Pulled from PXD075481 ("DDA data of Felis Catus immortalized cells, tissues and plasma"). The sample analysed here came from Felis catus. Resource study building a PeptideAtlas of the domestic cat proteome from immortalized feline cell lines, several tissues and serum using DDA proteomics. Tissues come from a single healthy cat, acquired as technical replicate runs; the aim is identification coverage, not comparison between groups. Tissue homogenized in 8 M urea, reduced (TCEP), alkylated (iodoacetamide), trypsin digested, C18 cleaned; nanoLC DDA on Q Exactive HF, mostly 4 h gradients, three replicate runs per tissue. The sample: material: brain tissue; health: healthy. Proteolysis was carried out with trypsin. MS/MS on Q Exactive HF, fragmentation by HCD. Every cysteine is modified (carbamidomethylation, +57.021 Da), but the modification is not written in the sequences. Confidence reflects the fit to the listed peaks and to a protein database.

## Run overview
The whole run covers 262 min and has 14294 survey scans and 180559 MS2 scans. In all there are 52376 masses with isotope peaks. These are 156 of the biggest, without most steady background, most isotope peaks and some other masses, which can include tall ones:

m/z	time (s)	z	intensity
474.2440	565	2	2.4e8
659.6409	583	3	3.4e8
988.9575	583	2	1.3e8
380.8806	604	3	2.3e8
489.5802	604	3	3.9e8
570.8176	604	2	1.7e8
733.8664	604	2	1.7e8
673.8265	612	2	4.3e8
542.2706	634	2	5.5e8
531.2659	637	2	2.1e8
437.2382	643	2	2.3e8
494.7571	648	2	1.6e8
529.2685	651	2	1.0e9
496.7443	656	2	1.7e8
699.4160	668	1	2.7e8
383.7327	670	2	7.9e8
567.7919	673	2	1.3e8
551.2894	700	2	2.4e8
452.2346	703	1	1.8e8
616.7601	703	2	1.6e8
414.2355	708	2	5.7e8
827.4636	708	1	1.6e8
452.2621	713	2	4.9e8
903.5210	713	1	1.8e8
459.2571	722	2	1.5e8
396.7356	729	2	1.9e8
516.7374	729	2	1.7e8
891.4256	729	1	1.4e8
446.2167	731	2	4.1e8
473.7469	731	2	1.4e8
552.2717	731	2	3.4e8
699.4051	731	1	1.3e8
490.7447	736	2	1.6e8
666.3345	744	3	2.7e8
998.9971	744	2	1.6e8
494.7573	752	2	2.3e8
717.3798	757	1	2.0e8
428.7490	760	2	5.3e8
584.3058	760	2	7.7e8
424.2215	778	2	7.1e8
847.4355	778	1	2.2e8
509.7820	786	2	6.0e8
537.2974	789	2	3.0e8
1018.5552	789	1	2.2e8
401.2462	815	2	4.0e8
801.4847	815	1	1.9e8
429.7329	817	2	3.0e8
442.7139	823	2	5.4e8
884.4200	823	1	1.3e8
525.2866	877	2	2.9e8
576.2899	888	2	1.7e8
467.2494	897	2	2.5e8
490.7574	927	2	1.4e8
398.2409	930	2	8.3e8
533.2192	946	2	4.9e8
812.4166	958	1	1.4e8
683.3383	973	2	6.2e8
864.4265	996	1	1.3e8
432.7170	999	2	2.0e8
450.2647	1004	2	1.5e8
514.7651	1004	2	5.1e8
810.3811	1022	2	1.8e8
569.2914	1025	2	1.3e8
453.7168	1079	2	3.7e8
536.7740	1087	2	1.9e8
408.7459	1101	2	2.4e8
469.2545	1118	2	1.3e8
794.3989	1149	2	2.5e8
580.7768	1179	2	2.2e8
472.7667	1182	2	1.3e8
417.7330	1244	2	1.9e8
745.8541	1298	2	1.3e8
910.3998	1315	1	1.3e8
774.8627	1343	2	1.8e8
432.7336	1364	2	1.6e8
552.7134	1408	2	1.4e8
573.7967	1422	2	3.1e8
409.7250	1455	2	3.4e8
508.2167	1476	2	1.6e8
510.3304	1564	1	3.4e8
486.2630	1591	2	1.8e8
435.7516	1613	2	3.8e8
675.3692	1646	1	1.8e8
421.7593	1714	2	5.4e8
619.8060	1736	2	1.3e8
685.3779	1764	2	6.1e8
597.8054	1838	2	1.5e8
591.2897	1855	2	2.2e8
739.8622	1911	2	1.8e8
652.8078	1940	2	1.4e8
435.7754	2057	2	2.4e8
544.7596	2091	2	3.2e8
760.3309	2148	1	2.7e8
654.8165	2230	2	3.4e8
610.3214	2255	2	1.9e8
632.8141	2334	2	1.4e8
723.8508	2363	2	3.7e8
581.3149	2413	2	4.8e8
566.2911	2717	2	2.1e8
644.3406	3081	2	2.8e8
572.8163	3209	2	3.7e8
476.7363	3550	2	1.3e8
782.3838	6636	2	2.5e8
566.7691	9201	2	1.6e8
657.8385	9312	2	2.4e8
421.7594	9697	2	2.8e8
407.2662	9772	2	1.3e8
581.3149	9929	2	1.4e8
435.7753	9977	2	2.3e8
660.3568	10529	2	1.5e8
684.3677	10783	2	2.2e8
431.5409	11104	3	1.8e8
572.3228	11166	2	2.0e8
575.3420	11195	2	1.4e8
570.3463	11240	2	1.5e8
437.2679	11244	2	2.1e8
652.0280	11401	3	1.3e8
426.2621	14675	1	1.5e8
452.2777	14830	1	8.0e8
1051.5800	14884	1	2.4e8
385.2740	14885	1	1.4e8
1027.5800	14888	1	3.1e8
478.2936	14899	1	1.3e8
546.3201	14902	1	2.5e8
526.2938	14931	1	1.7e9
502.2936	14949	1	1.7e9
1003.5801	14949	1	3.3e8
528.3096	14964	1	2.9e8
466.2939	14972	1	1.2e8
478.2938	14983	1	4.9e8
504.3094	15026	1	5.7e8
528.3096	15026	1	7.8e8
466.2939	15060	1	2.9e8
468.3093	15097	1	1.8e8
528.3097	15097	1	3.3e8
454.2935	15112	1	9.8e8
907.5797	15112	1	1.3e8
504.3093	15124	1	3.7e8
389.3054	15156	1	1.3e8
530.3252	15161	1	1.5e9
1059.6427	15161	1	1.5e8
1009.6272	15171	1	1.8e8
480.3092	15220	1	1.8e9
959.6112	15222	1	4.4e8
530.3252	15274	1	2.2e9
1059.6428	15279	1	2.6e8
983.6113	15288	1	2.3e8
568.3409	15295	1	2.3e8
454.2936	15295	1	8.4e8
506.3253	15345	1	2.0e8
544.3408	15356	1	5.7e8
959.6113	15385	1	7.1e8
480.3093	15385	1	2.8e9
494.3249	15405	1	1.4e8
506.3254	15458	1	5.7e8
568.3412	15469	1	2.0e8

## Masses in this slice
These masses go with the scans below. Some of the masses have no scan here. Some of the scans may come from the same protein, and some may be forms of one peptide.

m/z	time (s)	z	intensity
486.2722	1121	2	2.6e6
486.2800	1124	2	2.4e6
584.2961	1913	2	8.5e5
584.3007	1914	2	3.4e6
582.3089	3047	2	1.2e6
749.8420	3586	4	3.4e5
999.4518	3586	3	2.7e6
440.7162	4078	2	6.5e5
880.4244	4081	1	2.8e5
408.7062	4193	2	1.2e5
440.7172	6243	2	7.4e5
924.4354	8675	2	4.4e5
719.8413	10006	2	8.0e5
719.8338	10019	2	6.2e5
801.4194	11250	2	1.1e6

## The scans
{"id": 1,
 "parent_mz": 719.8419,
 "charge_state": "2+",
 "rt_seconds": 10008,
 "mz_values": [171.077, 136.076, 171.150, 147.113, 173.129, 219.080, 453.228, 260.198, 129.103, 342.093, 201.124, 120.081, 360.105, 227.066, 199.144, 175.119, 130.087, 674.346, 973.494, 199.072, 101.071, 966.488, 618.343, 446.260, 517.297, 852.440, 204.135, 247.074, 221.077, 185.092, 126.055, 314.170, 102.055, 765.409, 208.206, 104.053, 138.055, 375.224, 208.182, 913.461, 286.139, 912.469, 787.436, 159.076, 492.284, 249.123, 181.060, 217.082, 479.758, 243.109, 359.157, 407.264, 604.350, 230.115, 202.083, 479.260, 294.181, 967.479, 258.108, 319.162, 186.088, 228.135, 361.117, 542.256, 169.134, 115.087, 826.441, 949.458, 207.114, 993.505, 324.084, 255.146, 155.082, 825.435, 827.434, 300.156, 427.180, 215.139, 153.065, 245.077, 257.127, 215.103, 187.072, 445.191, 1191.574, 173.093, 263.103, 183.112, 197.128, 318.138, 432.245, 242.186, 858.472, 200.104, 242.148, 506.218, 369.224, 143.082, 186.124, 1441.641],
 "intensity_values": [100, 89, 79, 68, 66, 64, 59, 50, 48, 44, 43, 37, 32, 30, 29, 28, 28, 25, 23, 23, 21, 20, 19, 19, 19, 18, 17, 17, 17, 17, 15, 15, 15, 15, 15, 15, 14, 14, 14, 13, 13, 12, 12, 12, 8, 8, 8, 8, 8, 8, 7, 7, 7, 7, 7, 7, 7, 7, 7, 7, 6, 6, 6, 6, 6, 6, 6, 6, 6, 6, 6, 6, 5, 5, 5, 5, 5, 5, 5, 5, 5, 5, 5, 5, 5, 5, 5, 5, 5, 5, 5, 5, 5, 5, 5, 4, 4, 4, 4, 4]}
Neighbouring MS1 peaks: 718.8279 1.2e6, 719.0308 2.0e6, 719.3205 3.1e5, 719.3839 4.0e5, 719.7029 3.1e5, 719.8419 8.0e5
Proposed sequence: EDDLNSFTAADLK
Estimated confidence: very strong
Labelled peaks:
mz,ion
147.113,y1
260.198,y2
375.224,y3
446.260,y4
517.297,y5
618.343,y6
765.409,y7
852.440,y8
966.488,y9
245.077,b2
360.105,b3
129.103,y1-H2O
130.087,y1-NH3
242.186,y2-H2O
949.458,y9-NH3
227.066,b2-H2O
342.093,b3-H2O
102.055,a1
217.082,a2
258.108,internal AAD
300.156,internal ADL
359.157,internal TAAD
120.081,Imm-F

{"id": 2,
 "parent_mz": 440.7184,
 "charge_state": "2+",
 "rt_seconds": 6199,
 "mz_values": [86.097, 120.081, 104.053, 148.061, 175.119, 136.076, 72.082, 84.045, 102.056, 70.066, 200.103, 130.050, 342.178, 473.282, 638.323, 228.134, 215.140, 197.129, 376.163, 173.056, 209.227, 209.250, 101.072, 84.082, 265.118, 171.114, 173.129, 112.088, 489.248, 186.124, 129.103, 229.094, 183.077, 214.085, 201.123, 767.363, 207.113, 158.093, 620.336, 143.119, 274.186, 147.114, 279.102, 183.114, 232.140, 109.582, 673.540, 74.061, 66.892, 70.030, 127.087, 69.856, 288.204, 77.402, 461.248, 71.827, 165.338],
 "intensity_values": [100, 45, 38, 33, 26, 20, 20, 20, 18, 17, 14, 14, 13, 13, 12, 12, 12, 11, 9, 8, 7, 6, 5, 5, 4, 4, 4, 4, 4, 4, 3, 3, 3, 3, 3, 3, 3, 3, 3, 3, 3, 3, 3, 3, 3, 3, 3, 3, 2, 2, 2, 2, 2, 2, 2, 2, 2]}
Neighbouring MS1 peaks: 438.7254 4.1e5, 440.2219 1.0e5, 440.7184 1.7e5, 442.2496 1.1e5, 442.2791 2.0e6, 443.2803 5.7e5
Proposed sequence: INNFIME
Estimated confidence: strong
Labelled peaks:
mz,ion
148.061,y1
279.102,y2
228.134,b2
342.178,b3
489.248,b4
130.050,y1-H2O
461.248,a4
229.094,internal NN
376.163,internal NNF
84.045,Imm-E-H2O
86.097,Imm-L/I
102.056,Imm-E
104.053,Imm-M
120.081,Imm-F

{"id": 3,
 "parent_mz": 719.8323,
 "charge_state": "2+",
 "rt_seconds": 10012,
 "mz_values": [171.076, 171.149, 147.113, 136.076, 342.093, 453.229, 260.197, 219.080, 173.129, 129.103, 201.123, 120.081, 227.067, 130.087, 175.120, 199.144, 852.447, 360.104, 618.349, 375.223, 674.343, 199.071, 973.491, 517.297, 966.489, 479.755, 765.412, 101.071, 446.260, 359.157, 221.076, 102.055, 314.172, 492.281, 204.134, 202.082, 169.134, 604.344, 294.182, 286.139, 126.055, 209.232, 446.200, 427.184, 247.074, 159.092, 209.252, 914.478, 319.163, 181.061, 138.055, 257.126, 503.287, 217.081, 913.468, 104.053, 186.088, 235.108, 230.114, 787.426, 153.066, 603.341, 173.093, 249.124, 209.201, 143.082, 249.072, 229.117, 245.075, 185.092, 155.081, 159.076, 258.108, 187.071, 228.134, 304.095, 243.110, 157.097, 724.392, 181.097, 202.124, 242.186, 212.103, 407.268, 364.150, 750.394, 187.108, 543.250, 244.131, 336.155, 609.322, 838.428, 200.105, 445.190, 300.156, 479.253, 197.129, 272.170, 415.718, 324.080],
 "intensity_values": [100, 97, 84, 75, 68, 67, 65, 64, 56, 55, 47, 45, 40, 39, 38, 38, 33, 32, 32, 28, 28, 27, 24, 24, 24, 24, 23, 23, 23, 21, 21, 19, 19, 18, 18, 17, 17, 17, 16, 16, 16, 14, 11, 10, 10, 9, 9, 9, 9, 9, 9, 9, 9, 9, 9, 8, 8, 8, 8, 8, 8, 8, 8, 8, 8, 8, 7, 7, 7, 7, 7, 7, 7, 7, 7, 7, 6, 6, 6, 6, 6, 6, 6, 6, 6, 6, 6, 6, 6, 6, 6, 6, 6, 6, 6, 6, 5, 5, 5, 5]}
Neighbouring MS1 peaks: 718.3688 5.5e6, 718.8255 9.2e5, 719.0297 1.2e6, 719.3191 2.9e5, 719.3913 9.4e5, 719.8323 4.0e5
Same precursor as scan 1 and at about the same time. Shared peaks include scan 1's y2, y3, y4, y5, y6, y7, y8 and y9.
Proposed sequence: EDDLNSFTAADLK
Estimated confidence: very strong
Labelled peaks:
mz,ion
147.113,y1
260.197,y2
375.223,y3
446.260,y4
517.297,y5
618.349,y6
765.412,y7
852.447,y8
966.489,y9
245.075,b2
360.104,b3
129.103,y1-H2O
130.087,y1-NH3
242.186,y2-H2O
227.067,b2-H2O
342.093,b3-H2O
102.055,a1
217.081,a2
244.131,internal TAA
258.108,internal AAD
300.156,internal ADL
336.155,internal SFT
359.157,internal TAAD
120.081,Imm-F

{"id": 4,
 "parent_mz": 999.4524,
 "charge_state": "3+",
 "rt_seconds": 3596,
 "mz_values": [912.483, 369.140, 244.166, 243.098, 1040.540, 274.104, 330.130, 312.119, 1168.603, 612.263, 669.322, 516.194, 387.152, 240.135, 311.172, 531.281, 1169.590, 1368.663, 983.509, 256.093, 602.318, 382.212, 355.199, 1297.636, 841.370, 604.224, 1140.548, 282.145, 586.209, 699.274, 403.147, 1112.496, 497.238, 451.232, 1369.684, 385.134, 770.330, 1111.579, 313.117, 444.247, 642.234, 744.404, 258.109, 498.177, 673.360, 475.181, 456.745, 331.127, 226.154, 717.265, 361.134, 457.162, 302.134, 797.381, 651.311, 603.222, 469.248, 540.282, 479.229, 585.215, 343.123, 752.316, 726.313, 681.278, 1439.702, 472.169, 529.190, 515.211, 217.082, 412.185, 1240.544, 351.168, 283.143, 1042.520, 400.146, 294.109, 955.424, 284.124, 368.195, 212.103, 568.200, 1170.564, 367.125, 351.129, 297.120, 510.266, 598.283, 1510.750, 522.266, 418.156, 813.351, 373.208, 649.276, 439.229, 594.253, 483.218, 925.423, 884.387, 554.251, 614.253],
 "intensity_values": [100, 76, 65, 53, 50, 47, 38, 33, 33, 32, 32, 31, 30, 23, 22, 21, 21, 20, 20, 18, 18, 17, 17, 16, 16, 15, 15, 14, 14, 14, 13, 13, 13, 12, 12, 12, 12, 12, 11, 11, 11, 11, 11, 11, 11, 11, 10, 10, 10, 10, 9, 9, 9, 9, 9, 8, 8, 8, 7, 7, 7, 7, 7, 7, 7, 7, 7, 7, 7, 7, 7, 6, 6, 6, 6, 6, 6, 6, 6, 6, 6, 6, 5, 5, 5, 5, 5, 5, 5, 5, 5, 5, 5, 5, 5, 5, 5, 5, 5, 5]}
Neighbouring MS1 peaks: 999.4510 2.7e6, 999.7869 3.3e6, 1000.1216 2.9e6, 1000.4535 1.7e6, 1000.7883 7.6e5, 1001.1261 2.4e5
Proposed sequence: [Acetyl]-AESGESGGPPSSQDSAAAAEGAGAPAAAASAEPK
Estimated confidence: very strong
Labelled peaks:
mz,ion
244.166,y2
373.208,y3
444.247,y4
531.281,y5
602.318,y6
673.360,y7
912.483,y10
456.745,y10 2+
983.509,y11
1040.540,y12
1111.579,y13
1168.603,y14
1297.636,y15
1368.663,y16
1439.702,y17
1510.750,y18
1140.548,y26 2+
243.098,b2
330.130,b3
387.152,b4
516.194,b5
603.222,b6
717.265,b8
226.154,y2-H2O
355.199,y3-H2O
312.119,b3-H2O
369.140,b4-H2O
498.177,b5-H2O
585.215,b6-H2O
642.234,b7-H2O
302.134,a3
212.103,internal GGP
217.082,internal ES
240.135,internal APA
256.093,internal ESG-H2O
258.109,internal AEG
274.104,internal ESG
282.145,internal PPS
311.172,internal APAA
313.117,internal SQD-H2O
331.127,internal SQD
361.134,internal SGES
382.212,internal PAAAA
403.147,internal ESGE
418.156,internal SSQD
497.238,internal PPSSQ
515.211,internal PSSQD
612.263,internal PPSSQD

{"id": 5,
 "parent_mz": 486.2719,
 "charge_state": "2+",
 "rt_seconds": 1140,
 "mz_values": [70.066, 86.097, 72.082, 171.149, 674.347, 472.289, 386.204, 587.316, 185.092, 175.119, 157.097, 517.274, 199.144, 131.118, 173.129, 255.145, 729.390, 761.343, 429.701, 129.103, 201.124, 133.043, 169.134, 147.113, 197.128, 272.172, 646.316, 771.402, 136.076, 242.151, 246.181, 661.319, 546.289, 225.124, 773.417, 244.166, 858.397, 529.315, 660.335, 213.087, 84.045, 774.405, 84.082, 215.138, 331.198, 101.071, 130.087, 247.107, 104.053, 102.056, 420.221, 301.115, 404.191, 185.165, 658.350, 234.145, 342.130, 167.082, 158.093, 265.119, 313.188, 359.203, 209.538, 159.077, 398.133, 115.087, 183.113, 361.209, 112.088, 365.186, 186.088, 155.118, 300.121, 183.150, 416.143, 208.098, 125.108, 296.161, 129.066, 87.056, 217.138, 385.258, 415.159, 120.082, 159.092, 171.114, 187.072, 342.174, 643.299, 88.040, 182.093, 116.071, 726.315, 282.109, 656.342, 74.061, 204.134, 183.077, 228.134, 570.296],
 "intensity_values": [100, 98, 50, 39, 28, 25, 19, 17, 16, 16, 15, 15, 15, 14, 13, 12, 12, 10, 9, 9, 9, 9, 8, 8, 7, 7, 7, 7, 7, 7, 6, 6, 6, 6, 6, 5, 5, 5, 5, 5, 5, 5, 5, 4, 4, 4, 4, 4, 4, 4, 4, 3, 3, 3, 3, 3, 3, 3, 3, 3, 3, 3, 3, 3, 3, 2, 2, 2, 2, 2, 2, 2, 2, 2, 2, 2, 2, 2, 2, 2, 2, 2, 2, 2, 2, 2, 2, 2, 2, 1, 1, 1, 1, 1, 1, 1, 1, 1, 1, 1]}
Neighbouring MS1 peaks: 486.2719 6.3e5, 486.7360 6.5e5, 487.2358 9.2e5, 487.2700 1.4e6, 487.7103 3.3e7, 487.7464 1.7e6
Proposed sequence: VVINGQDVK
Estimated confidence: strong
Labelled peaks:
mz,ion
147.113,y1
246.181,y2
361.209,y3
546.289,y5
660.335,y6
773.417,y7
199.144,b2
129.103,y1-H2O
130.087,y1-NH3
643.299,y6-NH3
171.149,a2
301.115,internal GQD
415.159,internal NGQD
72.082,Imm-V
84.045,Imm-Q-NH3
84.082,Imm-K-NH3
86.097,Imm-L/I
87.056,Imm-N
88.040,Imm-D
101.071,Imm-Q

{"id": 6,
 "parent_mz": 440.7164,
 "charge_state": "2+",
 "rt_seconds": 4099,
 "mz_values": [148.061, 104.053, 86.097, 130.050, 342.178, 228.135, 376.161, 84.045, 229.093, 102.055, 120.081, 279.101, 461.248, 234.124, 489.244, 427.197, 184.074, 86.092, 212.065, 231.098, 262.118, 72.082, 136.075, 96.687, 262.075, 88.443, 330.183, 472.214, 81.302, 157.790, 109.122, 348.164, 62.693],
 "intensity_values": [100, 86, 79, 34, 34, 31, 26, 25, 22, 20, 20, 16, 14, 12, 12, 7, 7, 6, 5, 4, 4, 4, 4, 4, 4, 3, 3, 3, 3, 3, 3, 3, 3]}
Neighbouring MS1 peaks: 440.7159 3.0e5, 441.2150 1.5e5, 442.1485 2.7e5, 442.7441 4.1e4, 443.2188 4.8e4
Same precursor as scan 2, but 35 min earlier. The peaks in common include scan 2's b2, b3, b4, y1 and y2.
Proposed sequence: INNFIME
Estimated confidence: very strong
Labelled peaks:
mz,ion
148.061,y1
279.101,y2
228.135,b2
342.178,b3
489.244,b4
130.050,y1-H2O
461.248,a4
229.093,internal NN
234.124,internal NF-CO
262.118,internal NF
376.161,internal NNF
84.045,Imm-E-H2O
86.097,Imm-L/I
102.055,Imm-E
104.053,Imm-M
120.081,Imm-F

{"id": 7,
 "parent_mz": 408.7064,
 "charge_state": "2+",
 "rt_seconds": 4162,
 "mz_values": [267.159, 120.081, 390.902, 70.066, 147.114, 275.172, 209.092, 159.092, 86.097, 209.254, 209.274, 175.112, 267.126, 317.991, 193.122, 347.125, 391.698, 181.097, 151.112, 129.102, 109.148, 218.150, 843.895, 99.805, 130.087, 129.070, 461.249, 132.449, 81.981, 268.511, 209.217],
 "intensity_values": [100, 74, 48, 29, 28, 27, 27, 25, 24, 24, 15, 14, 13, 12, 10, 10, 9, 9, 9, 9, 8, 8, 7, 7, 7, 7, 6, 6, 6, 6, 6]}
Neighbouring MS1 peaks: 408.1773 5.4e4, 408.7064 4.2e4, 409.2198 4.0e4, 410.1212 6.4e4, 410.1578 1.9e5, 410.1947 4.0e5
Proposed sequence: [Gln->pyro-Glu]-QPFWGAK
Estimated confidence: very strong
Labelled peaks:
mz,ion
147.114,y1
218.150,y2
275.172,y3
461.249,y4
209.092,b2
129.102,y1-H2O
130.087,y1-NH3
181.097,a2
70.066,Imm-P
120.081,Imm-F
159.092,Imm-W

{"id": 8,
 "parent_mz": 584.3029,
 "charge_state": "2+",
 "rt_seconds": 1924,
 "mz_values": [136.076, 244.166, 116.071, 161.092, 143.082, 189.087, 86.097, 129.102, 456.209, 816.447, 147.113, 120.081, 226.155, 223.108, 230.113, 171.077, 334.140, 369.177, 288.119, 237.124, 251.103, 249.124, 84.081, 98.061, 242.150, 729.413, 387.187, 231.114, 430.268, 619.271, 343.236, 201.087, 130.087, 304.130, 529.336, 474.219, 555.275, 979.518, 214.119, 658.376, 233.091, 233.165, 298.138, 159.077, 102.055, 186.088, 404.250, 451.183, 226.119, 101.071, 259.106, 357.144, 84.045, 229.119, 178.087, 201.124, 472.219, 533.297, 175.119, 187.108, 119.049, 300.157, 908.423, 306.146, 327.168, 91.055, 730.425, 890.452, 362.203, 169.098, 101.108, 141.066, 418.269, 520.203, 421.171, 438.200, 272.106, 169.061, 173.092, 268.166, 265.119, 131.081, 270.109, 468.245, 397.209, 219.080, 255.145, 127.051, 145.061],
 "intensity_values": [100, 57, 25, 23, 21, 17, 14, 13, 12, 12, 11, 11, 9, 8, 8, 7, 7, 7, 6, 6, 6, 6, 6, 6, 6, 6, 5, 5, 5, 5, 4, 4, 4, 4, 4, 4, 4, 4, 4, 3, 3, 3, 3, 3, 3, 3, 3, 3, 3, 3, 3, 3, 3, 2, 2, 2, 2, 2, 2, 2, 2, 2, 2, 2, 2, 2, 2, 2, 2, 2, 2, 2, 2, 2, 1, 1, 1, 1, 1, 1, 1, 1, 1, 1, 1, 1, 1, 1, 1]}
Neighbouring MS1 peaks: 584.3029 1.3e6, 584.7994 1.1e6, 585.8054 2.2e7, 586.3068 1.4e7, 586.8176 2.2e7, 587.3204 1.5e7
Proposed sequence: STYSAEVSVPK
Estimated confidence: very strong
Labelled peaks:
mz,ion
147.113,y1
244.166,y2
343.236,y3
430.268,y4
529.336,y5
658.376,y6
729.413,y7
816.447,y8
979.518,y9
189.087,b2
129.102,y1-H2O
130.087,y1-NH3
226.155,y2-H2O
171.077,b2-H2O
334.140,b3-H2O
421.171,b4-H2O
161.092,a2
131.081,internal SA-CO
141.066,internal SA-H2O
159.077,internal SA
169.098,internal VS-H2O
173.092,internal AE-CO
187.108,internal VS
201.087,internal AE
201.124,internal EV-CO
223.108,internal YS-CO
229.119,internal EV
233.091,internal YS-H2O
237.124,internal TY-CO
251.103,internal YS
265.119,internal TY
270.109,internal SAE-H2O
288.119,internal SAE
300.157,internal AEV
387.187,internal SAEV
451.183,internal YSAE
84.045,Imm-E-H2O
84.081,Imm-K-NH3
101.108,Imm-K
102.055,Imm-E
136.076,Imm-Y

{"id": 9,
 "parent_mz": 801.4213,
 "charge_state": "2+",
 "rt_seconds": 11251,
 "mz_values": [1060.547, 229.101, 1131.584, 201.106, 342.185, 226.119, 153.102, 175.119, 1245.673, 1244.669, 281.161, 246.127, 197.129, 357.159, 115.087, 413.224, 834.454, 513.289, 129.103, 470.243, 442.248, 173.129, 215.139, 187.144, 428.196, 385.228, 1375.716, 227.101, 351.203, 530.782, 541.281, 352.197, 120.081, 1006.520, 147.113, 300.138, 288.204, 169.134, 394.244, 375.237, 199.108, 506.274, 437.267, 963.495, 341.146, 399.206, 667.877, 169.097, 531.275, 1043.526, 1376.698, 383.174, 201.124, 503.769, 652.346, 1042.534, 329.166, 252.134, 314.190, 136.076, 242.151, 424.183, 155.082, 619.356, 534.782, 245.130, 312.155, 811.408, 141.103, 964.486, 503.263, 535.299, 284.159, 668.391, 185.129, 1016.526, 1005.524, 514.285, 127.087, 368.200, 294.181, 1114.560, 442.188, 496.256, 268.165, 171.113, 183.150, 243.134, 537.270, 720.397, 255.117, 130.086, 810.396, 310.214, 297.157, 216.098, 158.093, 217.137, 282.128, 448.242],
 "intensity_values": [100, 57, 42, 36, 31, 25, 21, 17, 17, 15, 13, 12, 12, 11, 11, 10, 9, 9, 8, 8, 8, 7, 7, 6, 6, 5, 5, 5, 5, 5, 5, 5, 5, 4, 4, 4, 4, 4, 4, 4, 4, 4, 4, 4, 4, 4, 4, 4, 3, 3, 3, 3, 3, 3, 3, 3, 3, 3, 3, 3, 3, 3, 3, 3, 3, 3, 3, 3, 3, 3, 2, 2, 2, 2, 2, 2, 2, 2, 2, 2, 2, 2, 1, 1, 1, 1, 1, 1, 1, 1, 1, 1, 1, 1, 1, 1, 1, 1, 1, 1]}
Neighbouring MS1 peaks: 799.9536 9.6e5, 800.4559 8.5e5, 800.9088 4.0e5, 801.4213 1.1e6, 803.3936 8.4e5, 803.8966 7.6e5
Proposed sequence: GAPMLAPENTLMSLR picked at isotope +1
Estimated confidence: very strong
Labelled peaks:
mz,ion
175.119,y1
288.204,y2
375.237,y3
506.274,y4
619.356,y5
834.454,y7
963.495,y8
1060.547,y9
530.782,y9 2+
1131.584,y10
1244.669,y11
1375.716,y12
226.119,b3
357.159,b4
470.243,b5
541.281,b6
158.093,y1-NH3
1042.534,y9-H2O
1043.526,y9-NH3
1114.560,y10-NH3
329.166,a4
442.248,a5
513.289,a6
300.138,internal APM
341.146,internal PEN
342.185,internal PML
413.224,internal APML
1245.673,y11 13C

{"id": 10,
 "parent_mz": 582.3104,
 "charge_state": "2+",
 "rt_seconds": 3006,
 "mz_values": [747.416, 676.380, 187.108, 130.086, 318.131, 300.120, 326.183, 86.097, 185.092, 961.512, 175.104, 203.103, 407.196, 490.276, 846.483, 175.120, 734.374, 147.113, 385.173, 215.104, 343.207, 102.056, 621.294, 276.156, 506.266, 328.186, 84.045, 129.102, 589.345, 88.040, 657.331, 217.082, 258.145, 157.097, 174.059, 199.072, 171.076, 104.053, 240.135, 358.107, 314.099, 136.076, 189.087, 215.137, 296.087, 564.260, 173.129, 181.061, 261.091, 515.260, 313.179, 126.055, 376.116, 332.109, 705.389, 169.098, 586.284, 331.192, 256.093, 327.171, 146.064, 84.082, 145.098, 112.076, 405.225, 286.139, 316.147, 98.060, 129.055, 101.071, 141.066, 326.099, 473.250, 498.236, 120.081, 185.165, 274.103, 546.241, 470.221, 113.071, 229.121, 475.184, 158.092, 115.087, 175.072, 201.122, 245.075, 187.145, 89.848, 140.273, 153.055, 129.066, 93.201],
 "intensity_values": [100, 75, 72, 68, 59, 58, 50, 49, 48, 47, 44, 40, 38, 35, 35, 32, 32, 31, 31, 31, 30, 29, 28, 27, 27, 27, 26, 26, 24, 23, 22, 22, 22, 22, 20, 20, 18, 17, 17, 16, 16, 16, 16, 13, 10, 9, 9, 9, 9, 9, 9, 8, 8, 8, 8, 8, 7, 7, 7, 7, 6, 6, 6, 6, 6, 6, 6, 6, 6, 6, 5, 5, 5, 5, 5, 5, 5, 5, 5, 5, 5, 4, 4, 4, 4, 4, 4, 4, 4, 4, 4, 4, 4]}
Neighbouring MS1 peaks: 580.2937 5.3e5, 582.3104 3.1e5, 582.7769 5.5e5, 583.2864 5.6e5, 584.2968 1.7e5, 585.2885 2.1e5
Proposed sequence: TTDVASVFPAR
Estimated confidence: very strong
Labelled peaks:
mz,ion
175.120,y1
343.207,y3
490.276,y4
589.345,y5
676.380,y6
747.416,y7
846.483,y8
961.512,y9
203.103,b2
318.131,b3
158.092,y1-NH3
326.183,y3-NH3
473.250,y4-NH3
185.092,b2-H2O
300.120,b3-H2O
470.221,b5-H2O
175.104,a2
240.135,internal VAS-H2O
258.145,internal VAS
286.139,internal DVA
88.040,Imm-D
120.081,Imm-F
Probable co-eluting peptide: ESDVIDVMEK (2+, m/z 582.78): y1 147.113, b2 217.082, y2 276.156, b3 332.109, y3 407.196, y4 506.266, y5 621.294, y6 734.374

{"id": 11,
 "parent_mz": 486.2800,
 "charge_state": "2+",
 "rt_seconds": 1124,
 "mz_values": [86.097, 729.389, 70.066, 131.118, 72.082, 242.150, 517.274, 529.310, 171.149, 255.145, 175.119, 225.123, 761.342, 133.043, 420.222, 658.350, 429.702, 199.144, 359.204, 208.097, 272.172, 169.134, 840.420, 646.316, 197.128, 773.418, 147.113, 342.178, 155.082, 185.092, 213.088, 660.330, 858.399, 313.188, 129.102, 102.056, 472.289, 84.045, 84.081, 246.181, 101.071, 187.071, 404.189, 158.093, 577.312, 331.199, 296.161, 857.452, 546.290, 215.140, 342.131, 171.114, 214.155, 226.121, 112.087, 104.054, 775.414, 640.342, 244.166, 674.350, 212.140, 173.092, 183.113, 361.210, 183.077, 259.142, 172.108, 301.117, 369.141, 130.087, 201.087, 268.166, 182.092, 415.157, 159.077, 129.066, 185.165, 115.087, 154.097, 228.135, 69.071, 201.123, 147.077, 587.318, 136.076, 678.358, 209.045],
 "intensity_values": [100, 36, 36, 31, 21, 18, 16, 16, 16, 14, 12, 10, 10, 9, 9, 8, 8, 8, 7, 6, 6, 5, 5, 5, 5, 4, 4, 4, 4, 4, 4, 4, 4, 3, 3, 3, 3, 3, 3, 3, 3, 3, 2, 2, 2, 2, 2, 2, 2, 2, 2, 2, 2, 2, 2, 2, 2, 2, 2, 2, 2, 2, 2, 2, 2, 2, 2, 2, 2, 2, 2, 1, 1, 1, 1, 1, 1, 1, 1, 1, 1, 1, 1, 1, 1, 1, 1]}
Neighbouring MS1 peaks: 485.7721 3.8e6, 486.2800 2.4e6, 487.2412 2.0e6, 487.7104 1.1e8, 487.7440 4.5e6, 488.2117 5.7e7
Same precursor as scan 5 and at about the same time. Recurring here: scan 5's b2, y1, y2, y3, y5, y6 and y7.
Proposed sequence: VVINGQDVK
Estimated confidence: very strong
Labelled peaks:
mz,ion
147.113,y1
246.181,y2
361.210,y3
546.290,y5
660.330,y6
773.418,y7
199.144,b2
129.102,y1-H2O
130.087,y1-NH3
171.149,a2
301.117,internal GQD
415.157,internal NGQD
72.082,Imm-V
84.045,Imm-Q-NH3
84.081,Imm-K-NH3
86.097,Imm-L/I
101.071,Imm-Q
Probable co-eluting peptide: LQAEGLSPR (2+, m/z 485.77): y1 175.119, b2 242.150, y2 272.172, b3 313.188, y3 359.204, y4 472.289, y5 529.310, y6 658.350, y7 729.389, y8 857.452

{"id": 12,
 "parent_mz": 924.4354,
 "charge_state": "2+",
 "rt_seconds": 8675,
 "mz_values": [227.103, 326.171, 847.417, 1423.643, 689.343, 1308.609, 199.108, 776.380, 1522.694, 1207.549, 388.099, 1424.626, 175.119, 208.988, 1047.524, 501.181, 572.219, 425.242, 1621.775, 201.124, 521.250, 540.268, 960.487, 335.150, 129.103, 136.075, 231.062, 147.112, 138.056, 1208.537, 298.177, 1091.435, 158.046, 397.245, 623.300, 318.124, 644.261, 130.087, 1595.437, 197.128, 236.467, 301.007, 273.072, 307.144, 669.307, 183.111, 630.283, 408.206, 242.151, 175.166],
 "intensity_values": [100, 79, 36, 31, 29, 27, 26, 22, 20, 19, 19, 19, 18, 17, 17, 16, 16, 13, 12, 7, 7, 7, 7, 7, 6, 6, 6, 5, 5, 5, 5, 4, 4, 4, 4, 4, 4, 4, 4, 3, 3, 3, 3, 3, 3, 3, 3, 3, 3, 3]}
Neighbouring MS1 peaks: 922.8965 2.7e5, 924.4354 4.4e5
Proposed sequence: PEVVDTCSLASPASVCR
Estimated confidence: very strong
Labelled peaks:
mz,ion
175.119,y1
335.150,y2
521.250,y4
689.343,y6
776.380,y7
847.417,y8
960.487,y9
1047.524,y10
1207.549,y11
1308.609,y12
1423.643,y13
1522.694,y14
1621.775,y15
227.103,b2
326.171,b3
425.242,b4
540.268,b5
318.124,y2-NH3
623.300,b6-H2O
199.108,a2
298.177,a3
397.245,a4
201.124,internal SL

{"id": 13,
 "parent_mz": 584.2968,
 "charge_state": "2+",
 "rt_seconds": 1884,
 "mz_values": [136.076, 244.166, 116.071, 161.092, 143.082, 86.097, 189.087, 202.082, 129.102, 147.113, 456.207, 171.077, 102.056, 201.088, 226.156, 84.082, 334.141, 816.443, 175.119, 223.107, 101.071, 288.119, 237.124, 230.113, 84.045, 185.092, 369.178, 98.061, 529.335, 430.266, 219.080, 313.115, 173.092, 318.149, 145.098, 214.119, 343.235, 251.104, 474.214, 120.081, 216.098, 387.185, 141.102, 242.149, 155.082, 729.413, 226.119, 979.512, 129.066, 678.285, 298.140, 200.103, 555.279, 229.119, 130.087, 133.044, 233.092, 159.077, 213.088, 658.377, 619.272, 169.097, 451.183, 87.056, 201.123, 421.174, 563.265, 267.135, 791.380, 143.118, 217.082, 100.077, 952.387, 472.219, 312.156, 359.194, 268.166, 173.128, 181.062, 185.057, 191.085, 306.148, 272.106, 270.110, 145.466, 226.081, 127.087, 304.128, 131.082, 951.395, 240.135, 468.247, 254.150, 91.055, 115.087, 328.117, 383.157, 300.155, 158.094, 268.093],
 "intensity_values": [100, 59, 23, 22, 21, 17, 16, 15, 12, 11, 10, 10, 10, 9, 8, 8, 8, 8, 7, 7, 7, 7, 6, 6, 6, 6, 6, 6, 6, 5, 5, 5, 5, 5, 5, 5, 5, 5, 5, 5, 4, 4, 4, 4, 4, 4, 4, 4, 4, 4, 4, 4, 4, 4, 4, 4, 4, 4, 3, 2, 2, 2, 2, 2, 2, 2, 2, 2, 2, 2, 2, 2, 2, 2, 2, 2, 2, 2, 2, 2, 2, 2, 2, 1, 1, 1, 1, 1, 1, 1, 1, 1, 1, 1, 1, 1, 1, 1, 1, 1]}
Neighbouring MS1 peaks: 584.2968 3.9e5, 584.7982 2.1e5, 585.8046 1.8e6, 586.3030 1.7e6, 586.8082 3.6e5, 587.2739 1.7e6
The same precursor as scan 8. Shared peaks include scan 8's y2, y3, y4, y5, y6, y7, y8 and y9.
Proposed sequence: STYSAEVSVPK
Estimated confidence: very strong
Labelled peaks:
mz,ion
147.113,y1
244.166,y2
343.235,y3
430.266,y4
529.335,y5
658.377,y6
729.413,y7
816.443,y8
979.512,y9
189.087,b2
129.102,y1-H2O
130.087,y1-NH3
226.156,y2-H2O
171.077,b2-H2O
334.141,b3-H2O
421.174,b4-H2O
161.092,a2
131.082,internal SA-CO
159.077,internal SA
173.092,internal AE-CO
201.088,internal AE
201.123,internal EV-CO
223.107,internal YS-CO
229.119,internal EV
233.092,internal YS-H2O
251.104,internal YS
270.110,internal SAE-H2O
288.119,internal SAE
300.155,internal AEV
387.185,internal SAEV
451.183,internal YSAE
84.045,Imm-E-H2O
84.082,Imm-K-NH3
102.056,Imm-E
136.076,Imm-Y

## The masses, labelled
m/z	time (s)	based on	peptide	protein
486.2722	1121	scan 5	VVINGQDVK	LTA4H
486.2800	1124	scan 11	VVINGQDVK	LTA4H
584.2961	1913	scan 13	STYSAEVSVPK	LTA4H
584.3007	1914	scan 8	STYSAEVSVPK	LTA4H
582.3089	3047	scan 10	TTDVASVFPAR	GDPD2
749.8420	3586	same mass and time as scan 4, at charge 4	[Acetyl]-AESGESGGPPSSQDSAAAAEGAGAPAAAASAEPK	UBQLN1
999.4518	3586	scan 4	[Acetyl]-AESGESGGPPSSQDSAAAAEGAGAPAAAASAEPK	UBQLN1
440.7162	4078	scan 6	INNFIME	GDPD2
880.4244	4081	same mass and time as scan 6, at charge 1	INNFIME	GDPD2
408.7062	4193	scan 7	[Gln->pyro-Glu]-QPFWGAK	GDPD2
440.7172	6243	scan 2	INNFIME	GDPD2
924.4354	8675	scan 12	PEVVDTCSLASPASVCR	LTA4H
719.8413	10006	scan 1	EDDLNSFTAADLK	LTA4H
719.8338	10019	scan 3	EDDLNSFTAADLK	LTA4H
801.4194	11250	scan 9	GAPMLAPENTLMSLR picked at isotope +1	GDPD2

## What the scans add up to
- Scans 1, 3, 5, 8, 11, 12 and 13: 4 peptides of Leukotriene A(4) hydrolase (LTA4H, A0ABI7XWI5). These scans cover residues 2-18, 65-73, 155-165 and 489-501 of its 619 residues.
- Scans 2, 6, 7, 9 and 10: 4 peptides of GP-PDE domain-containing protein (GDPD2, A0ABI7WTU6). These scans cover residues 231-245, 278-288, 314-320 and 533-539 of its 539 residues.